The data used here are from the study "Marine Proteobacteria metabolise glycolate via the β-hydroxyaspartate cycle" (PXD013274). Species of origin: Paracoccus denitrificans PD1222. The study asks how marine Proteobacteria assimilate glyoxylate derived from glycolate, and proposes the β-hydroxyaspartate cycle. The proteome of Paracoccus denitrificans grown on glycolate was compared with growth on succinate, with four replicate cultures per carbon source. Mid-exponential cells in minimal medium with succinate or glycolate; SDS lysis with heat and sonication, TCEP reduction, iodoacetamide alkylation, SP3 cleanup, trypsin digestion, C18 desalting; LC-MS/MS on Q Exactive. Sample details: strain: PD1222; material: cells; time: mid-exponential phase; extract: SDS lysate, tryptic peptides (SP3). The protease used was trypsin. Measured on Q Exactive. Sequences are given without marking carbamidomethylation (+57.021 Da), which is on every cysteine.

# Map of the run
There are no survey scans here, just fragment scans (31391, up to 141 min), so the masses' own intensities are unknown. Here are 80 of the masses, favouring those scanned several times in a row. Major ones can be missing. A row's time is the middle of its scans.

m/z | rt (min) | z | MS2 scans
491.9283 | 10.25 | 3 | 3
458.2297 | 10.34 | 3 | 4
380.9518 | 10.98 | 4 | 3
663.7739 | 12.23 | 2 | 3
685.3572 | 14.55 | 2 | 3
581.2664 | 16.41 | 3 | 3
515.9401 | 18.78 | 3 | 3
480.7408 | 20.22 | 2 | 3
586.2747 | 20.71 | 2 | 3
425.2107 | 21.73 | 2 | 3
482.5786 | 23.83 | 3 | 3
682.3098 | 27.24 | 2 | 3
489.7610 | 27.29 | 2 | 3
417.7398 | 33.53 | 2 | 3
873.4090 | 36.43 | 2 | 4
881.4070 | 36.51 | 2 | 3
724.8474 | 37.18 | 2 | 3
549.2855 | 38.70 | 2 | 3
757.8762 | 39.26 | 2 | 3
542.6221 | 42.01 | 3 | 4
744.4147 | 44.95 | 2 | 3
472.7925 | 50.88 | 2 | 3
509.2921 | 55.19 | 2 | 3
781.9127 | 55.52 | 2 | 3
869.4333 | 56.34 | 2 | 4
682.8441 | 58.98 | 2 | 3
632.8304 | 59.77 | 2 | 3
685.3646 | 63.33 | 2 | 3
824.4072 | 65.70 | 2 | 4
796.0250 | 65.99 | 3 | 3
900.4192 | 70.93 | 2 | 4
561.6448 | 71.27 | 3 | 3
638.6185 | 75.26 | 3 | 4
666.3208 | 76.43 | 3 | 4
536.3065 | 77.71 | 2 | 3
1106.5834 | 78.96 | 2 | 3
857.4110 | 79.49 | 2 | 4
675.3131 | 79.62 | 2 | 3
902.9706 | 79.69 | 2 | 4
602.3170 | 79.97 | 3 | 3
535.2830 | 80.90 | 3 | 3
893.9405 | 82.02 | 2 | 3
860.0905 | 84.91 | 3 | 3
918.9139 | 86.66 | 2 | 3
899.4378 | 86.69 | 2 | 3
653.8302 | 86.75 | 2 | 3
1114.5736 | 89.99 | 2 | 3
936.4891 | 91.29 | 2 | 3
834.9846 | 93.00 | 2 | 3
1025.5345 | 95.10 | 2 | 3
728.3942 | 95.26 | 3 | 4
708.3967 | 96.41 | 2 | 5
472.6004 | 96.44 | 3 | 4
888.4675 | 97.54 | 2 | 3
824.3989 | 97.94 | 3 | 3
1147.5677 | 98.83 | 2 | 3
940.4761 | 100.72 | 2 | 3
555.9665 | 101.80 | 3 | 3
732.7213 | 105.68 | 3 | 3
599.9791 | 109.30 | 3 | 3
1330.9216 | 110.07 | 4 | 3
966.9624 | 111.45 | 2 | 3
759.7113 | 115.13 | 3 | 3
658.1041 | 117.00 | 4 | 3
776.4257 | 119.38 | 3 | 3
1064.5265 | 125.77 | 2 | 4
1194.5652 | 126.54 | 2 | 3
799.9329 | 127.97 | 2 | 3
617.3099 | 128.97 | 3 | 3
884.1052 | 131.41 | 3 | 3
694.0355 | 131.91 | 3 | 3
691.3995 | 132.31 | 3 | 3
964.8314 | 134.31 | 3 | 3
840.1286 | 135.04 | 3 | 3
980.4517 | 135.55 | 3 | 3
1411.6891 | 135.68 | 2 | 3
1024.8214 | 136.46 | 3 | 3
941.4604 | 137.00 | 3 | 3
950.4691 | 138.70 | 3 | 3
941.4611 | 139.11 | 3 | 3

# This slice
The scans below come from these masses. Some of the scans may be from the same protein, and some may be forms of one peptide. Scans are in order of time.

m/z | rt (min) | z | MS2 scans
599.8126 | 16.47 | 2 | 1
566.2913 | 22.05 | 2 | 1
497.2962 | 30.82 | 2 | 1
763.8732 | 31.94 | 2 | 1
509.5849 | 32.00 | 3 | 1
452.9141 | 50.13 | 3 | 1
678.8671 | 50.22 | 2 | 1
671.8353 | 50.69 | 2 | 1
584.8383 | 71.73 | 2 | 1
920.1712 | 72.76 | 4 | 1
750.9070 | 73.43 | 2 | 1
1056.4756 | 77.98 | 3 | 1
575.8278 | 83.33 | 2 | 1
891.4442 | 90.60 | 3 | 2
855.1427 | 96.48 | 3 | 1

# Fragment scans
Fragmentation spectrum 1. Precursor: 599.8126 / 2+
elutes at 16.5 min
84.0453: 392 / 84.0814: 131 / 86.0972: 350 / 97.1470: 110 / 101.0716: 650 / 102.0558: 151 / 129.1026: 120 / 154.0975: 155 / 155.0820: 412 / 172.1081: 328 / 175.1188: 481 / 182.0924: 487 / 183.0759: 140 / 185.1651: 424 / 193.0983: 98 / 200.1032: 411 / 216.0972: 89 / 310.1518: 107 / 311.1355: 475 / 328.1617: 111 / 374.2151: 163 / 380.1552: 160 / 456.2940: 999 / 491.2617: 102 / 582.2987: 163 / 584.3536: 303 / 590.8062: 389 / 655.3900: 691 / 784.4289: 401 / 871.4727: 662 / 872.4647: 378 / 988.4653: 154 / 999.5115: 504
Fragment matches: [(456.29, "y4"), (655.39, "y6"), (871.47, "y8"), (101.07, "a1"), (999.51, "y9"), (182.09, "b2-H2O"), (175.12, "y1"), (311.14, "b3-NH3"), (200.10, "b2"), (784.43, "y7"), (84.05, "immonium E-H2O"), (590.81, "precursor-H2O++"), (86.10, "immonium L/I"), (172.11, "a2"), (584.35, "y5"), (102.06, "immonium E"), (183.08, "b2-NH3"), (328.16, "b3"), (310.15, "b3-H2O"), (491.26, "y9-H2O++"), (216.10, "int. QS")]
Assignment: QAQSEAQPALR, probability 99%

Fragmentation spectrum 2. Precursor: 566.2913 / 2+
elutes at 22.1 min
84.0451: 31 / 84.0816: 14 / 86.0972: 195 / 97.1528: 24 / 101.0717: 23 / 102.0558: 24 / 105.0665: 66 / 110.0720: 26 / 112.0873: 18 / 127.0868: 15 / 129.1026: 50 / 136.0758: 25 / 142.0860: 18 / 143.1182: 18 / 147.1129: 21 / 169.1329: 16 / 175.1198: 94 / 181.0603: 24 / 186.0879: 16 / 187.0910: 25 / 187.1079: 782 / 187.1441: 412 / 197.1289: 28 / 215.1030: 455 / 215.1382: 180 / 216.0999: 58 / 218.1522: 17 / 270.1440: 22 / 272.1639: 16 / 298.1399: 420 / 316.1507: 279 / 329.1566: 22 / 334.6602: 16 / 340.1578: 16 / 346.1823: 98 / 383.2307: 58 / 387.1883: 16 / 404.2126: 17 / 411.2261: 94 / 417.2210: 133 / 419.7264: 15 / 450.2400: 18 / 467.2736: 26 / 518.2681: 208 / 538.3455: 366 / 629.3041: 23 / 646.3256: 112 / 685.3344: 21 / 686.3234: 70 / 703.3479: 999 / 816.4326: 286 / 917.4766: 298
Fragment matches: [(703.35, "y7"), (187.11, "a2"), (215.10, "b2"), (298.14, "b3-H2O"), (187.14, "int. TL-CO"), (917.48, "y9"), (816.43, "y8"), (316.15, "b3"), (518.27, "y5"), (86.10, "immonium L/I"), (215.14, "int. TL"), (417.22, "y4"), (646.33, "y6"), (346.18, "y3"), (411.23, "b4-H2O"), (175.12, "y1"), (686.32, "y7-NH3"), (84.05, "immonium Q-NH3"), (197.13, "int. TL-H2O"), (629.30, "y6-NH3"), (101.07, "immonium Q"), (329.16, "y3-NH3"), (685.33, "y7-H2O"), (112.09, "immonium R-NH3"), (450.24, "y9-H2O++"), (186.09, "int. GQ")]
Assignment: DVTLGQTAGNR, probability 99%

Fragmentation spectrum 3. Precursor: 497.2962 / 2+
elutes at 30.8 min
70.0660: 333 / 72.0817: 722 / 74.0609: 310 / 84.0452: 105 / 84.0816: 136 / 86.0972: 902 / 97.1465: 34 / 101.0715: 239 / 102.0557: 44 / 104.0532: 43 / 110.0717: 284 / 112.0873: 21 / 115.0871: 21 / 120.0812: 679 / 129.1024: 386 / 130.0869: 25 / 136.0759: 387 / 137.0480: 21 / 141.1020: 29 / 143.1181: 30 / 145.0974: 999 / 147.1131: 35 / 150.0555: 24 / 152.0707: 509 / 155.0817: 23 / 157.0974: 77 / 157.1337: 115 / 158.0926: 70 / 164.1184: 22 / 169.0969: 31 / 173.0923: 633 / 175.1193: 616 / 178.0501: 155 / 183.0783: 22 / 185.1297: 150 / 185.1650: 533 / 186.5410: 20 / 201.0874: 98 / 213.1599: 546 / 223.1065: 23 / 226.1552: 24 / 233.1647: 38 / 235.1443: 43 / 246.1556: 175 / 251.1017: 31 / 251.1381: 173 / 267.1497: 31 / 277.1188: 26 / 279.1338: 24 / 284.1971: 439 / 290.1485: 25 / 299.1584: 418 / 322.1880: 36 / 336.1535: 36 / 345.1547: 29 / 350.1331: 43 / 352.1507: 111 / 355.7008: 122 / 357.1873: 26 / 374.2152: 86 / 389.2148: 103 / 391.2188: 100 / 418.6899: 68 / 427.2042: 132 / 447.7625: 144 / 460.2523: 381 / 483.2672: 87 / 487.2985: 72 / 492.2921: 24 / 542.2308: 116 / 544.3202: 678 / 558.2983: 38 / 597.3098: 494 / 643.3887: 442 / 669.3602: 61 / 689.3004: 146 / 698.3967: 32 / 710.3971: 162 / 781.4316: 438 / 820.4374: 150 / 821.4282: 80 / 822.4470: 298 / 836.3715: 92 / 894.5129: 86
Fragment matches: [(86.10, "immonium L/I"), (72.08, "immonium V"), (175.12, "y1"), (213.16, "b2"), (185.17, "a2"), (597.31, "y5"), (284.20, "b3"), (781.43, "y7"), (299.16, "y5++"), (460.25, "y4"), (110.07, "immonium H"), (710.40, "y6"), (185.13, "int. LA"), (447.76, "y8++"), (355.70, "y6++"), (157.13, "int. LA-CO"), (389.21, "y3"), (391.22, "y7++"), (894.51, "y8"), (158.09, "y1-NH3"), (322.19, "int. ALH"), (290.15, "y2"), (112.09, "immonium R-NH3")]
Assignment: VLALHAVDR, probability 99%

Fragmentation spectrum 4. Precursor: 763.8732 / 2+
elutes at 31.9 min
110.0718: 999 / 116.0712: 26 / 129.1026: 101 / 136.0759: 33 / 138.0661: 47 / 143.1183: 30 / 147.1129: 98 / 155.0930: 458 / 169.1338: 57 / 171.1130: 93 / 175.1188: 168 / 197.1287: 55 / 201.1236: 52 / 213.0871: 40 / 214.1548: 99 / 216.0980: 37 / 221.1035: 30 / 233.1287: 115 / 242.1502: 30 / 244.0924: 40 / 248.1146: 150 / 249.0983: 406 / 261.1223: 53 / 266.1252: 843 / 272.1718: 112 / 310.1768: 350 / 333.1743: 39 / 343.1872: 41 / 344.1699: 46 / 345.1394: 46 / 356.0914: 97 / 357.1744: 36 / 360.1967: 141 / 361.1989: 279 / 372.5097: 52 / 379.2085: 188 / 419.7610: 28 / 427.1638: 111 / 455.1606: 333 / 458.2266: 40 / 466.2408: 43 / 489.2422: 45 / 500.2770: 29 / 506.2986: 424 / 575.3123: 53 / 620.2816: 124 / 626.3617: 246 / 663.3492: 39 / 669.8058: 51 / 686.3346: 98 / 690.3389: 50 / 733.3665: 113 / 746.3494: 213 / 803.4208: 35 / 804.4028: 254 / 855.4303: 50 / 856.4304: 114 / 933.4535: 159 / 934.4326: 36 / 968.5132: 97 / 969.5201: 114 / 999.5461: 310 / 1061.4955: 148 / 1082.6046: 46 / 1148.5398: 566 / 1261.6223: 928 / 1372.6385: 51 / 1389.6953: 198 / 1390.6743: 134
Fragment matches: [(110.07, "immonium H"), (1261.62, "y11"), (266.13, "b2"), (1148.54, "y10"), (249.10, "b2-NH3"), (361.20, "b3-H2O"), (804.40, "y7"), (379.21, "b3"), (175.12, "y1"), (933.45, "y8"), (248.11, "b2-H2O"), (1061.50, "y9"), (360.20, "y3"), (620.28, "y5"), (733.37, "y6"), (214.15, "int. QL-CO"), (686.33, "y12-H2O++"), (201.12, "int. LS"), (345.14, "int. SQE"), (489.24, "y4"), (466.24, "b4"), (244.09, "int. EN"), (458.23, "int. LSQE"), (216.10, "int. SQ"), (242.15, "int. QL")]
Assignment: HQLSQEALMENAR, probability 99%

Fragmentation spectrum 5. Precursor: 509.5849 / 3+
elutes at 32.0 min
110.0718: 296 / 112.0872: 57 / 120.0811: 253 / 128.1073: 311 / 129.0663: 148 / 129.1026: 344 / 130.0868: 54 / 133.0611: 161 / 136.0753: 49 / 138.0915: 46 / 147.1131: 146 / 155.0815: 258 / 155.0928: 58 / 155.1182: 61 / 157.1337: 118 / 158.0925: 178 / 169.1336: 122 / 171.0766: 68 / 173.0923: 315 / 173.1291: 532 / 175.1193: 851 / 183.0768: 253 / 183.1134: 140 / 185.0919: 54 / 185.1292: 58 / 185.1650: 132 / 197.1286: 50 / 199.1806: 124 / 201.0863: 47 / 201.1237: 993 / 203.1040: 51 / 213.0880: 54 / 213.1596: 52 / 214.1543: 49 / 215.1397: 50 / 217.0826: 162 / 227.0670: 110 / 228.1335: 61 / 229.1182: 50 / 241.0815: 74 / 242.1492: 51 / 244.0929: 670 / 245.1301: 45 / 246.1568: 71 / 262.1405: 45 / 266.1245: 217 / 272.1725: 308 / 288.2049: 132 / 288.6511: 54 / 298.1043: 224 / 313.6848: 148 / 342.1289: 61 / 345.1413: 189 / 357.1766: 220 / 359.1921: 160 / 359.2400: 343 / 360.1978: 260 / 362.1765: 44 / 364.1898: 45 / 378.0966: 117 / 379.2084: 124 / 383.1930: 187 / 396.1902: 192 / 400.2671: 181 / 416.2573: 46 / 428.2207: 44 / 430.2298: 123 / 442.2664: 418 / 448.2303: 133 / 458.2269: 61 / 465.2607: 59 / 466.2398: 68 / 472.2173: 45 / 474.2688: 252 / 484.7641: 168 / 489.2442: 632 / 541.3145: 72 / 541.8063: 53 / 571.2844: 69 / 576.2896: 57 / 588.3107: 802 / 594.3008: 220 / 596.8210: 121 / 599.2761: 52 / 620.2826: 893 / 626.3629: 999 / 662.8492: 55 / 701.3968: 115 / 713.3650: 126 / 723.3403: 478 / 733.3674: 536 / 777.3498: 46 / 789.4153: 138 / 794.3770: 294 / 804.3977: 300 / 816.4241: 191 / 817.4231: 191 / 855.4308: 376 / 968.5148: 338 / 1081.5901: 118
Same neutral mass as scan 4, in a different charge state and at about the same time. Shared peaks include that scan's b3, b4, y1, y3, y4, y5, y6 and y7.
Fragment matches: [(620.28, "y5"), (175.12, "y1"), (489.24, "y4"), (733.37, "y6"), (723.34, "b6"), (804.40, "y7"), (110.07, "immonium H"), (794.38, "b7"), (360.20, "y3"), (594.30, "b5"), (266.12, "b2"), (345.14, "int. SQE"), (158.09, "y1-NH3"), (448.23, "b4-H2O"), (379.21, "b3"), (246.16, "y2"), (466.24, "b4"), (458.23, "y8-H2O++"), (112.09, "immonium R-NH3"), (576.29, "b5-H2O"), (288.65, "b5-H2O++"), (777.35, "b7-NH3"), (472.22, "y4-NH3"), (362.18, "b6++")]
Assignment: HQLSQEALMENAR, probability 99%
Probable second peptide in the scan: EADINDALR (2+, m/z 508.75): b2 201.09, y2 288.20, y3 359.24, y4 474.27, y5 588.31, y6 701.40, y7 816.42

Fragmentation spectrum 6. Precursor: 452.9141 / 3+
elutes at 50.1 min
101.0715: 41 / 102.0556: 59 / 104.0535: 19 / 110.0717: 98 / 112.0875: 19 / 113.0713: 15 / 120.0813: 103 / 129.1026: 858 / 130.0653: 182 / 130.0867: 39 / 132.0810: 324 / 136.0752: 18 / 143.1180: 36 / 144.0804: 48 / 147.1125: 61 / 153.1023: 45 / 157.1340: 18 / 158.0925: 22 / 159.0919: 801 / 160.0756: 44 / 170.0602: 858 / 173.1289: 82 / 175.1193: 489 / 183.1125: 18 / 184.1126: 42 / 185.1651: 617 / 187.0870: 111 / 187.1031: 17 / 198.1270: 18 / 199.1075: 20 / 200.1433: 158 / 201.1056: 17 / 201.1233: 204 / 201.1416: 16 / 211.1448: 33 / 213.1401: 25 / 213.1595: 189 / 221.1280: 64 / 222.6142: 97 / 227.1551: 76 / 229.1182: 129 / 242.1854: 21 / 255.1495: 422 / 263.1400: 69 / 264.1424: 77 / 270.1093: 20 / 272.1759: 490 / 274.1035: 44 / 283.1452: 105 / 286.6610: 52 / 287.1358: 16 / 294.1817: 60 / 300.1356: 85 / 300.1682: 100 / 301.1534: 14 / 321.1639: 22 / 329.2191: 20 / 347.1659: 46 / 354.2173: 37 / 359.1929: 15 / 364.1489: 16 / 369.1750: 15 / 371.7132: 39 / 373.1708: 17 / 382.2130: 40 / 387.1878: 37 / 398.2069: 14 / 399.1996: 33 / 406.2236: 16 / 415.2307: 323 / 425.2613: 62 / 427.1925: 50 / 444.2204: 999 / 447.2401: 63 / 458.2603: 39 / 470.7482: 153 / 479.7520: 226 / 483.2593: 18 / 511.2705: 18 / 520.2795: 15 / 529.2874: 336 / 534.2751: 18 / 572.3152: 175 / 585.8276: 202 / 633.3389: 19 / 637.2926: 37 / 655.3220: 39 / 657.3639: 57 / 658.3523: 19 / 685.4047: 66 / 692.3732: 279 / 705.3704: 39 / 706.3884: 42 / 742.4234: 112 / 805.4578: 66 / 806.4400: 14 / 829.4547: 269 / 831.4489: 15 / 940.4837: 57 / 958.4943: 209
Fragment matches: [(444.22, "y4"), (159.09, "immonium W"), (185.17, "int. LV-CO"), (272.18, "a2"), (175.12, "y1"), (529.29, "y10++"), (415.23, "y8++"), (829.45, "y8"), (479.75, "y9++"), (958.49, "y9"), (201.12, "int. VE-CO"), (585.83, "y11++"), (213.16, "int. LV"), (572.32, "y5"), (470.75, "y9-H2O++"), (229.12, "int. VE"), (742.42, "y7"), (300.17, "b2"), (222.61, "y4++"), (685.40, "y6"), (447.24, "precursor-NH3+++"), (102.06, "immonium E"), (940.48, "y9-H2O"), (286.66, "y5++"), (427.19, "y4-NH3"), (347.17, "y3"), (274.10, "int. ESG"), (371.71, "y7++"), (387.19, "int. ESGL"), (158.09, "y1-NH3"), (242.19, "int. LK"), (270.11, "int. PGD"), (112.09, "immonium R-NH3"), (373.17, "int. VESG"), (406.22, "y8-H2O++"), (520.28, "y10-H2O++"), (398.21, "int. KPGD")]
Assignment: WLVESGLKPGDR, probability 99%

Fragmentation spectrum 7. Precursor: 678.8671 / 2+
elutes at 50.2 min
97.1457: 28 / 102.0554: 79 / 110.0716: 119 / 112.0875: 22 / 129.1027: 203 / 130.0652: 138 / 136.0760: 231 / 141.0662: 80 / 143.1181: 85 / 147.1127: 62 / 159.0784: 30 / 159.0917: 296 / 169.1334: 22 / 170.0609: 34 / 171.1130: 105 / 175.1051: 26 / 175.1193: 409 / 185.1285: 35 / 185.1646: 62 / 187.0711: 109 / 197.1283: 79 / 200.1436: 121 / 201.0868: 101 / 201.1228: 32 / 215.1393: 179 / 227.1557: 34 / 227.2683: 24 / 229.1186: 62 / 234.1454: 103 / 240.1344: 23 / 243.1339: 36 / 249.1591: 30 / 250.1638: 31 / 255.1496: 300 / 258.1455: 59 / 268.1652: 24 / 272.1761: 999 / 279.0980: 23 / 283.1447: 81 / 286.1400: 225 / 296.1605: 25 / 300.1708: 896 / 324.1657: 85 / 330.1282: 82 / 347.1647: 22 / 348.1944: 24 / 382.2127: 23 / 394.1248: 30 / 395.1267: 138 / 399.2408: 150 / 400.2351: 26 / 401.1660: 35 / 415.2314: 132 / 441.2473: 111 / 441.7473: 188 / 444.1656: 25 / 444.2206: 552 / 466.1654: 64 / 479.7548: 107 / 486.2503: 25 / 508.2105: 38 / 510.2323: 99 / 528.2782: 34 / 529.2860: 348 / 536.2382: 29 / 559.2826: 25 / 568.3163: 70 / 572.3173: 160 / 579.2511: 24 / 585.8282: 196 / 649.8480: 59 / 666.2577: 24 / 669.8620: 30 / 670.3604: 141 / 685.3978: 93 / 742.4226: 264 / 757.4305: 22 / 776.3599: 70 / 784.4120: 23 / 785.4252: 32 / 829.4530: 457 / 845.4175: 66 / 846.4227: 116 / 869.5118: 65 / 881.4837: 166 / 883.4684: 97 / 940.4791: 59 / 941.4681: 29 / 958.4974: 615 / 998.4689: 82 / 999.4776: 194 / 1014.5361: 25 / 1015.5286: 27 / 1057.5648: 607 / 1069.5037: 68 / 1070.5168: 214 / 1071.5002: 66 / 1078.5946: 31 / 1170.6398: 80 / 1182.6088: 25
Same neutral mass as scan 6, at another charge and at about the same time. Recurring here: scan 6's y6, y7, y8, y8++, y9, y9++, y10++ and y11++.
Fragment matches: [(272.18, "a2"), (300.17, "b2"), (958.50, "y9"), (1057.56, "y10"), (444.22, "y4"), (829.45, "y8"), (175.12, "y1"), (529.29, "y10++"), (159.09, "immonium W"), (742.42, "y7"), (585.83, "y11++"), (572.32, "y5"), (399.24, "b3"), (670.36, "precursor-NH3++"), (415.23, "y8++"), (479.75, "y9++"), (171.11, "int. GL"), (685.40, "y6"), (143.12, "int. GL-CO"), (1170.64, "y11"), (102.06, "immonium E"), (229.12, "int. VE"), (940.48, "y9-H2O"), (258.15, "int. SGL"), (528.28, "b4"), (785.43, "b7"), (201.12, "int. VE-CO"), (669.86, "precursor-H2O++"), (941.47, "y9-NH3"), (1182.61, "b11"), (240.13, "int. SGL-H2O"), (112.09, "immonium R-NH3"), (757.43, "a7"), (347.16, "y3")]
Assignment: WLVESGLKPGDR, probability 99%

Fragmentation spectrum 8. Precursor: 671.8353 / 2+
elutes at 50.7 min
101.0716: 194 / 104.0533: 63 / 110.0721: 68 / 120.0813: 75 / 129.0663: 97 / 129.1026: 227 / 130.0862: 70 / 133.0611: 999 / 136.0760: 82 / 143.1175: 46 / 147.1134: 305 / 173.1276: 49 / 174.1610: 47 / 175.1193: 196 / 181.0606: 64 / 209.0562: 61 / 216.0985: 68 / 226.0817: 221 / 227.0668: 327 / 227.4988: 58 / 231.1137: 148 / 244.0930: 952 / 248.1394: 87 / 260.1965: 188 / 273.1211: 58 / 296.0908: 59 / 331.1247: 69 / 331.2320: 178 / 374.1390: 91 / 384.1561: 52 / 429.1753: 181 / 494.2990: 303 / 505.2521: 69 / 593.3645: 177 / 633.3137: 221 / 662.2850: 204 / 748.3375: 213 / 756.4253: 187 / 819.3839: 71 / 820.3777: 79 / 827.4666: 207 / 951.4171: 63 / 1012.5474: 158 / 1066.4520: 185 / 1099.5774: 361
Fragment matches: [(244.09, "b2"), (1099.58, "y10"), (227.07, "b2-NH3"), (147.11, "y1"), (494.30, "y4"), (129.10, "y1-H2O"), (226.08, "b2-H2O"), (827.47, "y7"), (101.07, "immonium Q"), (260.20, "y2"), (756.43, "y6"), (1066.45, "b10-NH3"), (331.23, "y3"), (593.36, "y5"), (1012.55, "y9"), (136.08, "immonium Y"), (130.09, "y1-NH3"), (331.12, "b3"), (216.10, "a2"), (273.12, "int. QSG")]
Assignment: DQSGQAYVYALK, probability 99%

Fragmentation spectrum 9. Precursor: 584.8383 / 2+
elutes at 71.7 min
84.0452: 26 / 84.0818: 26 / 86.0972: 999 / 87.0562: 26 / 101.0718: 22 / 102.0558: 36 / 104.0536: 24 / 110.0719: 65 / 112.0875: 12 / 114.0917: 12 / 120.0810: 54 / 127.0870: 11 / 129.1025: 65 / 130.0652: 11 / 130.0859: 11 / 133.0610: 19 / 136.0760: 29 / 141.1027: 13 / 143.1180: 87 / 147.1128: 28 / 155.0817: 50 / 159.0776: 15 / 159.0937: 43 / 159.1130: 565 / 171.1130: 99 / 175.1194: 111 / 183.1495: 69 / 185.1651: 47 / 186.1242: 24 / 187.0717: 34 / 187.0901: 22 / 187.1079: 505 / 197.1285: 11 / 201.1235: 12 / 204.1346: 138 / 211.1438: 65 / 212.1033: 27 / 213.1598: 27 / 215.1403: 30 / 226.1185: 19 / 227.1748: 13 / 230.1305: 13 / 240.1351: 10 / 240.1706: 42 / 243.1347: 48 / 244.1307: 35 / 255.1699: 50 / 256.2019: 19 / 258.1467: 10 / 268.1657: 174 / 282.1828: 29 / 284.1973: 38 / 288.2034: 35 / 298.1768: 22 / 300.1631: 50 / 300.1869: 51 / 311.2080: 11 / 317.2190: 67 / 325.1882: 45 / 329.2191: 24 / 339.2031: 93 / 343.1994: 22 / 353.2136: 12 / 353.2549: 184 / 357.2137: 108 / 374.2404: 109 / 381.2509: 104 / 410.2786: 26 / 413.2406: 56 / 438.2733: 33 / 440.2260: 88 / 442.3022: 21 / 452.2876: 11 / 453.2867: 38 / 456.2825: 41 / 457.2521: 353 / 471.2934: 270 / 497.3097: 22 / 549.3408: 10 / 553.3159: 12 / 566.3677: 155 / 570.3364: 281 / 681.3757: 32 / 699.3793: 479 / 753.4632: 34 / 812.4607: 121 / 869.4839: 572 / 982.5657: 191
Fragment matches: [(86.10, "immonium L/I"), (869.48, "y8"), (159.11, "a2"), (187.11, "b2"), (699.38, "y6"), (457.25, "y4"), (570.34, "y5"), (982.57, "y9"), (812.46, "y7"), (175.12, "y1"), (357.21, "b4"), (171.11, "int. IG"), (339.20, "b4-H2O"), (440.23, "y4-NH3"), (143.12, "int. IG-CO"), (183.15, "int. LP-CO"), (211.14, "int. LP"), (413.24, "int. IGIE"), (243.13, "int. IE"), (185.17, "int. VI-CO"), (325.19, "int. LPN"), (284.20, "int. IGI"), (102.06, "immonium E"), (215.14, "int. IE-CO"), (282.18, "b3-H2O"), (212.10, "int. PN"), (213.16, "int. VI"), (87.06, "immonium N"), (84.05, "immonium E-H2O"), (329.22, "a4"), (112.09, "immonium R-NH3"), (452.29, "b5-H2O")]
Assignment: SVIGIELPNAR, probability 99%

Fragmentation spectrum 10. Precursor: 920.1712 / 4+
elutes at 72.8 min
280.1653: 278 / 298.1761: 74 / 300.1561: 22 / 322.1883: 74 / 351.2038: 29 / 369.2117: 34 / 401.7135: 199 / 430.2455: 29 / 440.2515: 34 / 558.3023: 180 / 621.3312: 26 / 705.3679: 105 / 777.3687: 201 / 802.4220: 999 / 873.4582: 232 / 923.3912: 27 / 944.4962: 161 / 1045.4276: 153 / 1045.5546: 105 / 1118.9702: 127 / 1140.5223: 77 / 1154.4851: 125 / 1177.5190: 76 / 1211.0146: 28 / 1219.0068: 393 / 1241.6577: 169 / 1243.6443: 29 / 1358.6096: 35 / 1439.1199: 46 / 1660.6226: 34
Fragment matches: [(802.42, "y8"), (1219.01, "b22++"), (280.17, "int. PLS-H2O"), (873.46, "y9"), (777.37, "b7"), (401.71, "y8++"), (558.30, "y6"), (1241.66, "y13"), (944.50, "y10"), (1045.43, "b19++"), (1118.97, "b20++"), (1154.49, "b21++"), (1045.55, "y11"), (705.37, "y7"), (298.18, "int. PLS"), (1358.61, "b25-H2O++"), (440.25, "int. PVTAA"), (369.21, "int. PLSA"), (430.25, "y4"), (923.39, "b17++"), (621.33, "y13++")]
Assignment: AAPDRHEPPLSADEDEDEDFAEPVTAAPFGAGTPR, probability 90%

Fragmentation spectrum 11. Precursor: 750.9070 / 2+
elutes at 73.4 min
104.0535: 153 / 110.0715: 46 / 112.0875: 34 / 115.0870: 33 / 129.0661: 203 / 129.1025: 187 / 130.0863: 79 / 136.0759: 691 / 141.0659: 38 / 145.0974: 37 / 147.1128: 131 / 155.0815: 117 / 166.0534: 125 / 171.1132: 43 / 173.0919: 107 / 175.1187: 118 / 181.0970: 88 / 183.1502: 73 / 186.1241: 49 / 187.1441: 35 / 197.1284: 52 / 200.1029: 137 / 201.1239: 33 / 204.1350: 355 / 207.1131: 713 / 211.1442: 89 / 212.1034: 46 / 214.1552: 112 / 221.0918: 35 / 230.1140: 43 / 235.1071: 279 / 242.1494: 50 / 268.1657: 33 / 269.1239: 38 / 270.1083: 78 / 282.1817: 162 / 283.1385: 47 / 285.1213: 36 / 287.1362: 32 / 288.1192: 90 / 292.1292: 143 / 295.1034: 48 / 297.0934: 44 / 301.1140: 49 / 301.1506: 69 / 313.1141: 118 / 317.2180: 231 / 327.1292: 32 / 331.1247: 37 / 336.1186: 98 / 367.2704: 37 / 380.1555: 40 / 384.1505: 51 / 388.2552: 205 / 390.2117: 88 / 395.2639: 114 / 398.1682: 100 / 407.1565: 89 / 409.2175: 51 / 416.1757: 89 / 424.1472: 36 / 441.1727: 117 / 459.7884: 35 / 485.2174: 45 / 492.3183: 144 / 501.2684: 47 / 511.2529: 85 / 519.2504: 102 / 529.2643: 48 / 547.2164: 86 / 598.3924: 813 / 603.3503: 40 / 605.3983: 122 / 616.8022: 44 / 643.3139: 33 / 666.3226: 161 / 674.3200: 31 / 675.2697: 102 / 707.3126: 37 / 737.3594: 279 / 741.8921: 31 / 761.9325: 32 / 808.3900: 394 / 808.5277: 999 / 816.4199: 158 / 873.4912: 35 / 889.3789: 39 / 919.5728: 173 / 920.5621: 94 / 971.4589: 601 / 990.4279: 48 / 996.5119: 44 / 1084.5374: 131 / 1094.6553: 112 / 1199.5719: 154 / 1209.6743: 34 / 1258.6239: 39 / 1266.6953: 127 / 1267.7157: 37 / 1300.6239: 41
Fragment matches: [(808.53, "y8"), (598.39, "y6"), (207.11, "a2"), (136.08, "immonium Y"), (204.14, "y2"), (235.11, "b2"), (317.22, "y3"), (388.26, "y4"), (129.10, "y1-H2O"), (282.18, "int. PLA"), (492.32, "int. PLPLA"), (292.13, "b3"), (147.11, "y1"), (1266.70, "y13"), (605.40, "int. PLPLAL"), (395.26, "int. LPLA"), (1094.66, "y11"), (675.27, "b7-H2O"), (336.12, "int. YGD"), (211.14, "int. PL"), (407.16, "b4"), (547.22, "b6-H2O"), (130.09, "y1-NH3"), (183.15, "int. PL-CO"), (242.15, "int. ALG"), (186.12, "y2-H2O"), (212.10, "int. TQ-H2O"), (171.11, "int. LG"), (230.11, "int. TQ"), (269.12, "int. GTQ-H2O"), (331.12, "int. GDGT"), (221.09, "int. YG"), (1209.67, "y12"), (287.14, "int. GTQ")]
Assignment: AYGDGTQPLPLALGK, probability 99%

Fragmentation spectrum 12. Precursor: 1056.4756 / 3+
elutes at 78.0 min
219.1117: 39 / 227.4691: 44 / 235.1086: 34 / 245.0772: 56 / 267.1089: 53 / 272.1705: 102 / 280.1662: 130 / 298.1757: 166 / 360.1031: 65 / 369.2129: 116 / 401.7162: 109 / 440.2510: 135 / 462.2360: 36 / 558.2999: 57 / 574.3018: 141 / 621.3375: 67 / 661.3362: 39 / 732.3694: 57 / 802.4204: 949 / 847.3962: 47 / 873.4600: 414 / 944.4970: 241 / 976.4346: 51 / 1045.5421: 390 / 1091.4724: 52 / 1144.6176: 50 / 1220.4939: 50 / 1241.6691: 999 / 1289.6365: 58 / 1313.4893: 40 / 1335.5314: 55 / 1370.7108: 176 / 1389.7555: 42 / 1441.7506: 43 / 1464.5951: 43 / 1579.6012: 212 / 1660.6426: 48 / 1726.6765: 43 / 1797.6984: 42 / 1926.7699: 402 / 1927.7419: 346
Compared with scan 10, the neutral mass is about 510.25 Da lighter. Recurring here: scan 10's y6, y8, y8++, y9, y10, y11, y13 and y13++.
Fragment matches: [(1241.67, "y13"), (802.42, "y8"), (873.46, "y9"), (1926.77, "b17"), (1045.54, "y11"), (944.50, "y10"), (1579.60, "b14"), (1370.71, "y14"), (298.18, "int. PLS"), (574.30, "b5"), (440.25, "int. PVTAA"), (280.17, "int. PLS-H2O"), (369.21, "int. PLSA"), (401.72, "y8++"), (272.17, "y2"), (621.34, "y13++"), (360.10, "int. DED"), (558.30, "y6"), (732.37, "b7"), (245.08, "int. DE"), (1335.53, "b12"), (267.11, "b2"), (1091.47, "b10"), (976.43, "b9"), (1220.49, "b11"), (1144.62, "y12"), (847.40, "b8"), (1726.68, "b15"), (1464.60, "b13"), (1441.75, "y15"), (1797.70, "b16"), (661.34, "b6"), (219.11, "int. FA")]
Assignment: HEPPLSADEDEDEDFAEPVTAAPFGAGTPR, probability 99%

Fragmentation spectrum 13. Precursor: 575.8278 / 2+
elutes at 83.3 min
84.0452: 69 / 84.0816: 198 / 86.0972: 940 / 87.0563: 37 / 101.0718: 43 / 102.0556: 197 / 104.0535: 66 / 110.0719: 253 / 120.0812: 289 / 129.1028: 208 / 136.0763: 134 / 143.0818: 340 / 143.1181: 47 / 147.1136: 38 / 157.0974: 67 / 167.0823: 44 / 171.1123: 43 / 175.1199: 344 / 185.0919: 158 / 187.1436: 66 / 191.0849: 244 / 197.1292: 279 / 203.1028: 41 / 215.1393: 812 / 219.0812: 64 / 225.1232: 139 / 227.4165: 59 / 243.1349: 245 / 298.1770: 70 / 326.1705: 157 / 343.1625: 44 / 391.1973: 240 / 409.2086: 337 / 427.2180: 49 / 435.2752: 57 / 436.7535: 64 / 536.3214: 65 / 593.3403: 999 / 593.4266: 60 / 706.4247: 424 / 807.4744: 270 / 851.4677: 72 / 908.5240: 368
Fragment matches: [(593.34, "y5"), (86.10, "immonium L/I"), (215.14, "a2"), (706.42, "y6"), (908.52, "y8"), (175.12, "y1"), (120.08, "immonium F"), (807.47, "y7"), (243.13, "b2"), (102.06, "a1"), (185.09, "int. TT-H2O"), (326.17, "b3-H2O"), (225.12, "b2-H2O"), (84.05, "immonium E-H2O"), (536.32, "y4"), (435.28, "y3"), (427.22, "b4-H2O"), (143.12, "int. IG-CO"), (171.11, "int. IG"), (203.10, "int. TT")]
Assignment: ELTTIGTFLR, probability 99%

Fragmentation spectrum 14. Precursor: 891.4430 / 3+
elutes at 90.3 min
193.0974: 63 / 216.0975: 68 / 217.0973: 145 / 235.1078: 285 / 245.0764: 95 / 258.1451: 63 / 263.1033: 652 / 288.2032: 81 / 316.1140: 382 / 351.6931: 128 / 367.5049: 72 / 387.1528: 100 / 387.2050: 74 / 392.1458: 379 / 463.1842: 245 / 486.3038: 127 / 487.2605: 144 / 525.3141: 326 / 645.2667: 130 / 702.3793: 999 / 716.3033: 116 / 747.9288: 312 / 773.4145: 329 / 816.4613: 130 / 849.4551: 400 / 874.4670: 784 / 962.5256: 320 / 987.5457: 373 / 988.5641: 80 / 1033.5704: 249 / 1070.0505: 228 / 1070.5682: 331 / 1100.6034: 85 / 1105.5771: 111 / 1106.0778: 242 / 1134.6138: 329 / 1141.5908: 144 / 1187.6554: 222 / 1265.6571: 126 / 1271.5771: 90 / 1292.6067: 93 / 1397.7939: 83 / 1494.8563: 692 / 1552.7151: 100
Fragment matches: [(702.38, "y6"), (874.47, "y8"), (1494.86, "y14"), (263.10, "b2"), (316.11, "int. DEA"), (392.15, "b3"), (987.55, "y9"), (773.41, "y7"), (962.53, "y17++"), (747.93, "y14++"), (235.11, "a2"), (463.18, "b4"), (1106.08, "y20++ iso1"), (1070.05, "y19++"), (1187.66, "y11"), (487.26, "y4-NH3"), (816.46, "y15++"), (351.69, "y6++"), (1105.58, "y20++"), (387.15, "int. DEAA"), (245.08, "int. DE"), (1397.79, "y13"), (387.21, "y7++"), (216.10, "int. SQ")]
Assignment: FDEAASQYEHPPLSLLTAPTTVER, probability 99%

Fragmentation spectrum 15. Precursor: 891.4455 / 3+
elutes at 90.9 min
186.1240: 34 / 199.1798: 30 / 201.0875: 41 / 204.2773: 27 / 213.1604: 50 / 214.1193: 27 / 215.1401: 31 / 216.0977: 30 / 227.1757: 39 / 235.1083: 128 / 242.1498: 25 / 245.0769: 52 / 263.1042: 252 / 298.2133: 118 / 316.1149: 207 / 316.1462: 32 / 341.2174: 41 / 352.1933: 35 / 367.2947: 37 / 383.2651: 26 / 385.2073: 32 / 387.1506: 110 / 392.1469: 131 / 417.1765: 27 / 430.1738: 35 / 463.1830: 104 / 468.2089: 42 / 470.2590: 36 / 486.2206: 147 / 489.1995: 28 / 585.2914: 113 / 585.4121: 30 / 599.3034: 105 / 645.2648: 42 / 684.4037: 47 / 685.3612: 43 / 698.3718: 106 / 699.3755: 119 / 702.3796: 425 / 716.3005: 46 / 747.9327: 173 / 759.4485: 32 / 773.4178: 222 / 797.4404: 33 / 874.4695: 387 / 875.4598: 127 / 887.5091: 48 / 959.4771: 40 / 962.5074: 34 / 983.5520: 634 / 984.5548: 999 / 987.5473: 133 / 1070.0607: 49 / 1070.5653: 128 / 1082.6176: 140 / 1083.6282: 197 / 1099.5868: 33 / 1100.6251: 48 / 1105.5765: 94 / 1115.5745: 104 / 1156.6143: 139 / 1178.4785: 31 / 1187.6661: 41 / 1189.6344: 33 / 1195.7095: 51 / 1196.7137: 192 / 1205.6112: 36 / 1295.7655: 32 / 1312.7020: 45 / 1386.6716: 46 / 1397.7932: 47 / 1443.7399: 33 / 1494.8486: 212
The same precursor as scan 14. Recurring here: that scan's y9, y11, y13, y14, y14++, y17++, y19++ and y20++.
Fragment matches: [(702.38, "y6"), (874.47, "y8"), (263.10, "b2"), (773.42, "y7"), (1494.85, "y14"), (316.11, "int. DEA"), (747.93, "y14++"), (1082.62, "y10-H2O"), (987.55, "y9"), (392.15, "b3"), (235.11, "a2"), (387.15, "int. DEAA"), (463.18, "b4"), (1105.58, "y20++"), (1070.06, "y19++"), (1100.63, "y10"), (1397.79, "y13"), (685.36, "y6-NH3"), (1187.67, "y11"), (1205.61, "y22++"), (430.17, "int. YEH"), (962.51, "y17++"), (1178.48, "b10")]
Assignment: FDEAASQYEHPPLSLLTAPTTVER, probability 99%
Probable second peptide in the scan: VAAEDVLVPGEDVVIVR (2+, m/z 890.50): b3 242.15, b5 486.22, b6 585.29, y5 585.41, b7 698.37, b8 797.44, y9 983.55, y11 1195.71

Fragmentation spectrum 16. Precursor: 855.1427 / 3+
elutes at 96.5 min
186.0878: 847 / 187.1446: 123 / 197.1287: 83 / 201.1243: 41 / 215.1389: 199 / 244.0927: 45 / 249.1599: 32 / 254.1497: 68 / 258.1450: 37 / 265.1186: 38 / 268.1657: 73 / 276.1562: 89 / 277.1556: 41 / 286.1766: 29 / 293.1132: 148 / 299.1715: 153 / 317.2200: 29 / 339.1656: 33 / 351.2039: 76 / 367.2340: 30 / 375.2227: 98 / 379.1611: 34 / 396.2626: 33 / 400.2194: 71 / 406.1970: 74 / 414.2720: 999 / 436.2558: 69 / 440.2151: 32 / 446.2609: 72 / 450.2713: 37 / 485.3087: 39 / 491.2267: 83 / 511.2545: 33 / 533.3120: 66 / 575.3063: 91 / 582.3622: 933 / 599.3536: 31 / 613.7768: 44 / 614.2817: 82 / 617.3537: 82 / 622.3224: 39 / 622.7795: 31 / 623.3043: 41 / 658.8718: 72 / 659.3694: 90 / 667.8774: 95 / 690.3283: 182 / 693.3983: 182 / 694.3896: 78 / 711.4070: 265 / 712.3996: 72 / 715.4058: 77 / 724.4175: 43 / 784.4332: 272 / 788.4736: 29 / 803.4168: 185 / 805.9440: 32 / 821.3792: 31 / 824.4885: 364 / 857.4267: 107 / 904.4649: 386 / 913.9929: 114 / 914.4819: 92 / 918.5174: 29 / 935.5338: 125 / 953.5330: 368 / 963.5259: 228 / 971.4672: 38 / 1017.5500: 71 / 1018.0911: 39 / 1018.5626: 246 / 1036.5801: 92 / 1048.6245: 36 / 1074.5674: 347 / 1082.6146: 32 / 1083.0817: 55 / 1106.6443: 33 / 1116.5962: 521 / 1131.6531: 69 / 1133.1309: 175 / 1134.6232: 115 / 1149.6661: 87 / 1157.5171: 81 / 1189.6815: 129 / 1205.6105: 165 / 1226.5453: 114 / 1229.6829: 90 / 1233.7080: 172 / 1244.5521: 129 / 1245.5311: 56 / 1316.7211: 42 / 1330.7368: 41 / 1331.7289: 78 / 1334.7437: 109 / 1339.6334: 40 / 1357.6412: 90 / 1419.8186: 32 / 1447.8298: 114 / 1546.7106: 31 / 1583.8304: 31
Fragment matches: [(414.27, "y4"), (582.36, "y6"), (186.09, "b2"), (1116.60, "y10"), (953.53, "y9"), (824.49, "y8"), (784.43, "b7"), (711.41, "y7"), (215.14, "int. IT"), (693.40, "y7-H2O"), (1133.13, "y21++"), (1233.71, "b12"), (299.17, "b3"), (293.11, "int. YE"), (1189.68, "y22++"), (187.14, "int. IT-CO"), (1134.62, "b11"), (1447.83, "b14"), (1334.74, "b13"), (667.88, "b13++"), (659.37, "b13-NH3++"), (1229.68, "y11"), (197.13, "int. PV"), (617.35, "b12++"), (715.41, "y13++"), (351.20, "int. PGPV"), (406.20, "int. LYE"), (268.17, "int. PGL"), (658.87, "b13-H2O++"), (1017.55, "b10-H2O"), (400.22, "b4"), (436.26, "int. PAPGL"), (254.15, "int. GPV"), (724.42, "b14++"), (1316.72, "b13-H2O"), (201.12, "int. VT"), (1330.74, "y12"), (277.16, "int. LY"), (1018.09, "y19++"), (485.31, "y5"), (265.12, "int. YE-CO"), (450.27, "int. PGPVV"), (396.26, "y4-H2O"), (511.25, "b5-H2O"), (1082.61, "y20++"), (249.16, "int. LY-CO"), (805.94, "b15++"), (317.22, "y3")]
Assignment: GQITEVRPGPVVTLYELEPAPGLK, probability 99%
Probable second peptide in the scan: AGDYITHVNGESLMGLTLDEAVEK (3+, m/z 854.75): b3 244.09, y2 276.16, y3 375.22, y4 446.26, y5 575.31, y6 690.33, y7 803.42, y8 904.46, b9 971.47, y10 1074.57, y11 1205.61, b12 1244.55, b13 1357.64

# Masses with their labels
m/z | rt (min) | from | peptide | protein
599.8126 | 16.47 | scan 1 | QAQSEAQPALR | DNA translocase FtsK (A1B5G6)
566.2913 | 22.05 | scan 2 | DVTLGQTAGNR | Efflux transporter, RND family, MFP subunit (A1B681)
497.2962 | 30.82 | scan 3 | VLALHAVDR | DNA translocase FtsK (A1B5G6)
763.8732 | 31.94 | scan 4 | HQLSQEALMENAR | DNA translocase FtsK (A1B5G6)
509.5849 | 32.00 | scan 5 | HQLSQEALMENAR | DNA translocase FtsK (A1B5G6)
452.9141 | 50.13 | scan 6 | WLVESGLKPGDR | Efflux transporter, RND family, MFP subunit (A1B681)
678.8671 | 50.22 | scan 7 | WLVESGLKPGDR | Efflux transporter, RND family, MFP subunit (A1B681)
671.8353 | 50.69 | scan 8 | DQSGQAYVYALK | Efflux transporter, RND family, MFP subunit (A1B681)
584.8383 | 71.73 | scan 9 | SVIGIELPNAR | DNA translocase FtsK (A1B5G6)
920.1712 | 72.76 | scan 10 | AAPDRHEPPLSADEDEDEDFAEPVTAAPFGAGTPR | DNA translocase FtsK (A1B5G6)
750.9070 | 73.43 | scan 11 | AYGDGTQPLPLALGK | DNA translocase FtsK (A1B5G6)
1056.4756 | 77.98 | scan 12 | HEPPLSADEDEDEDFAEPVTAAPFGAGTPR | DNA translocase FtsK (A1B5G6)
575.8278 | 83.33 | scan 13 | ELTTIGTFLR | DNA translocase FtsK (A1B5G6)
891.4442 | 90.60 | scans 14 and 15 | FDEAASQYEHPPLSLLTAPTTVER | DNA translocase FtsK (A1B5G6)
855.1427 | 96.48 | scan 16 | GQITEVRPGPVVTLYELEPAPGLK | DNA translocase FtsK (A1B5G6)

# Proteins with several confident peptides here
- Scans 1, 3, 4, 5, 9, 10, 11, 12, 13, 14, 15 and 16: 10 peptides of DNA translocase FtsK (Pden_2673, A1B5G6). These scans cover residues 189-198, 206-214, 329-363, 376-423, 436-459, 488-498 and 512-526 of its 894 residues.
- Scans 2, 6, 7 and 8: 3 peptides of Efflux transporter, RND family, MFP subunit (Pden_2941, A1B681). These scans cover residues 310-321 and 330-352 of its 397 residues.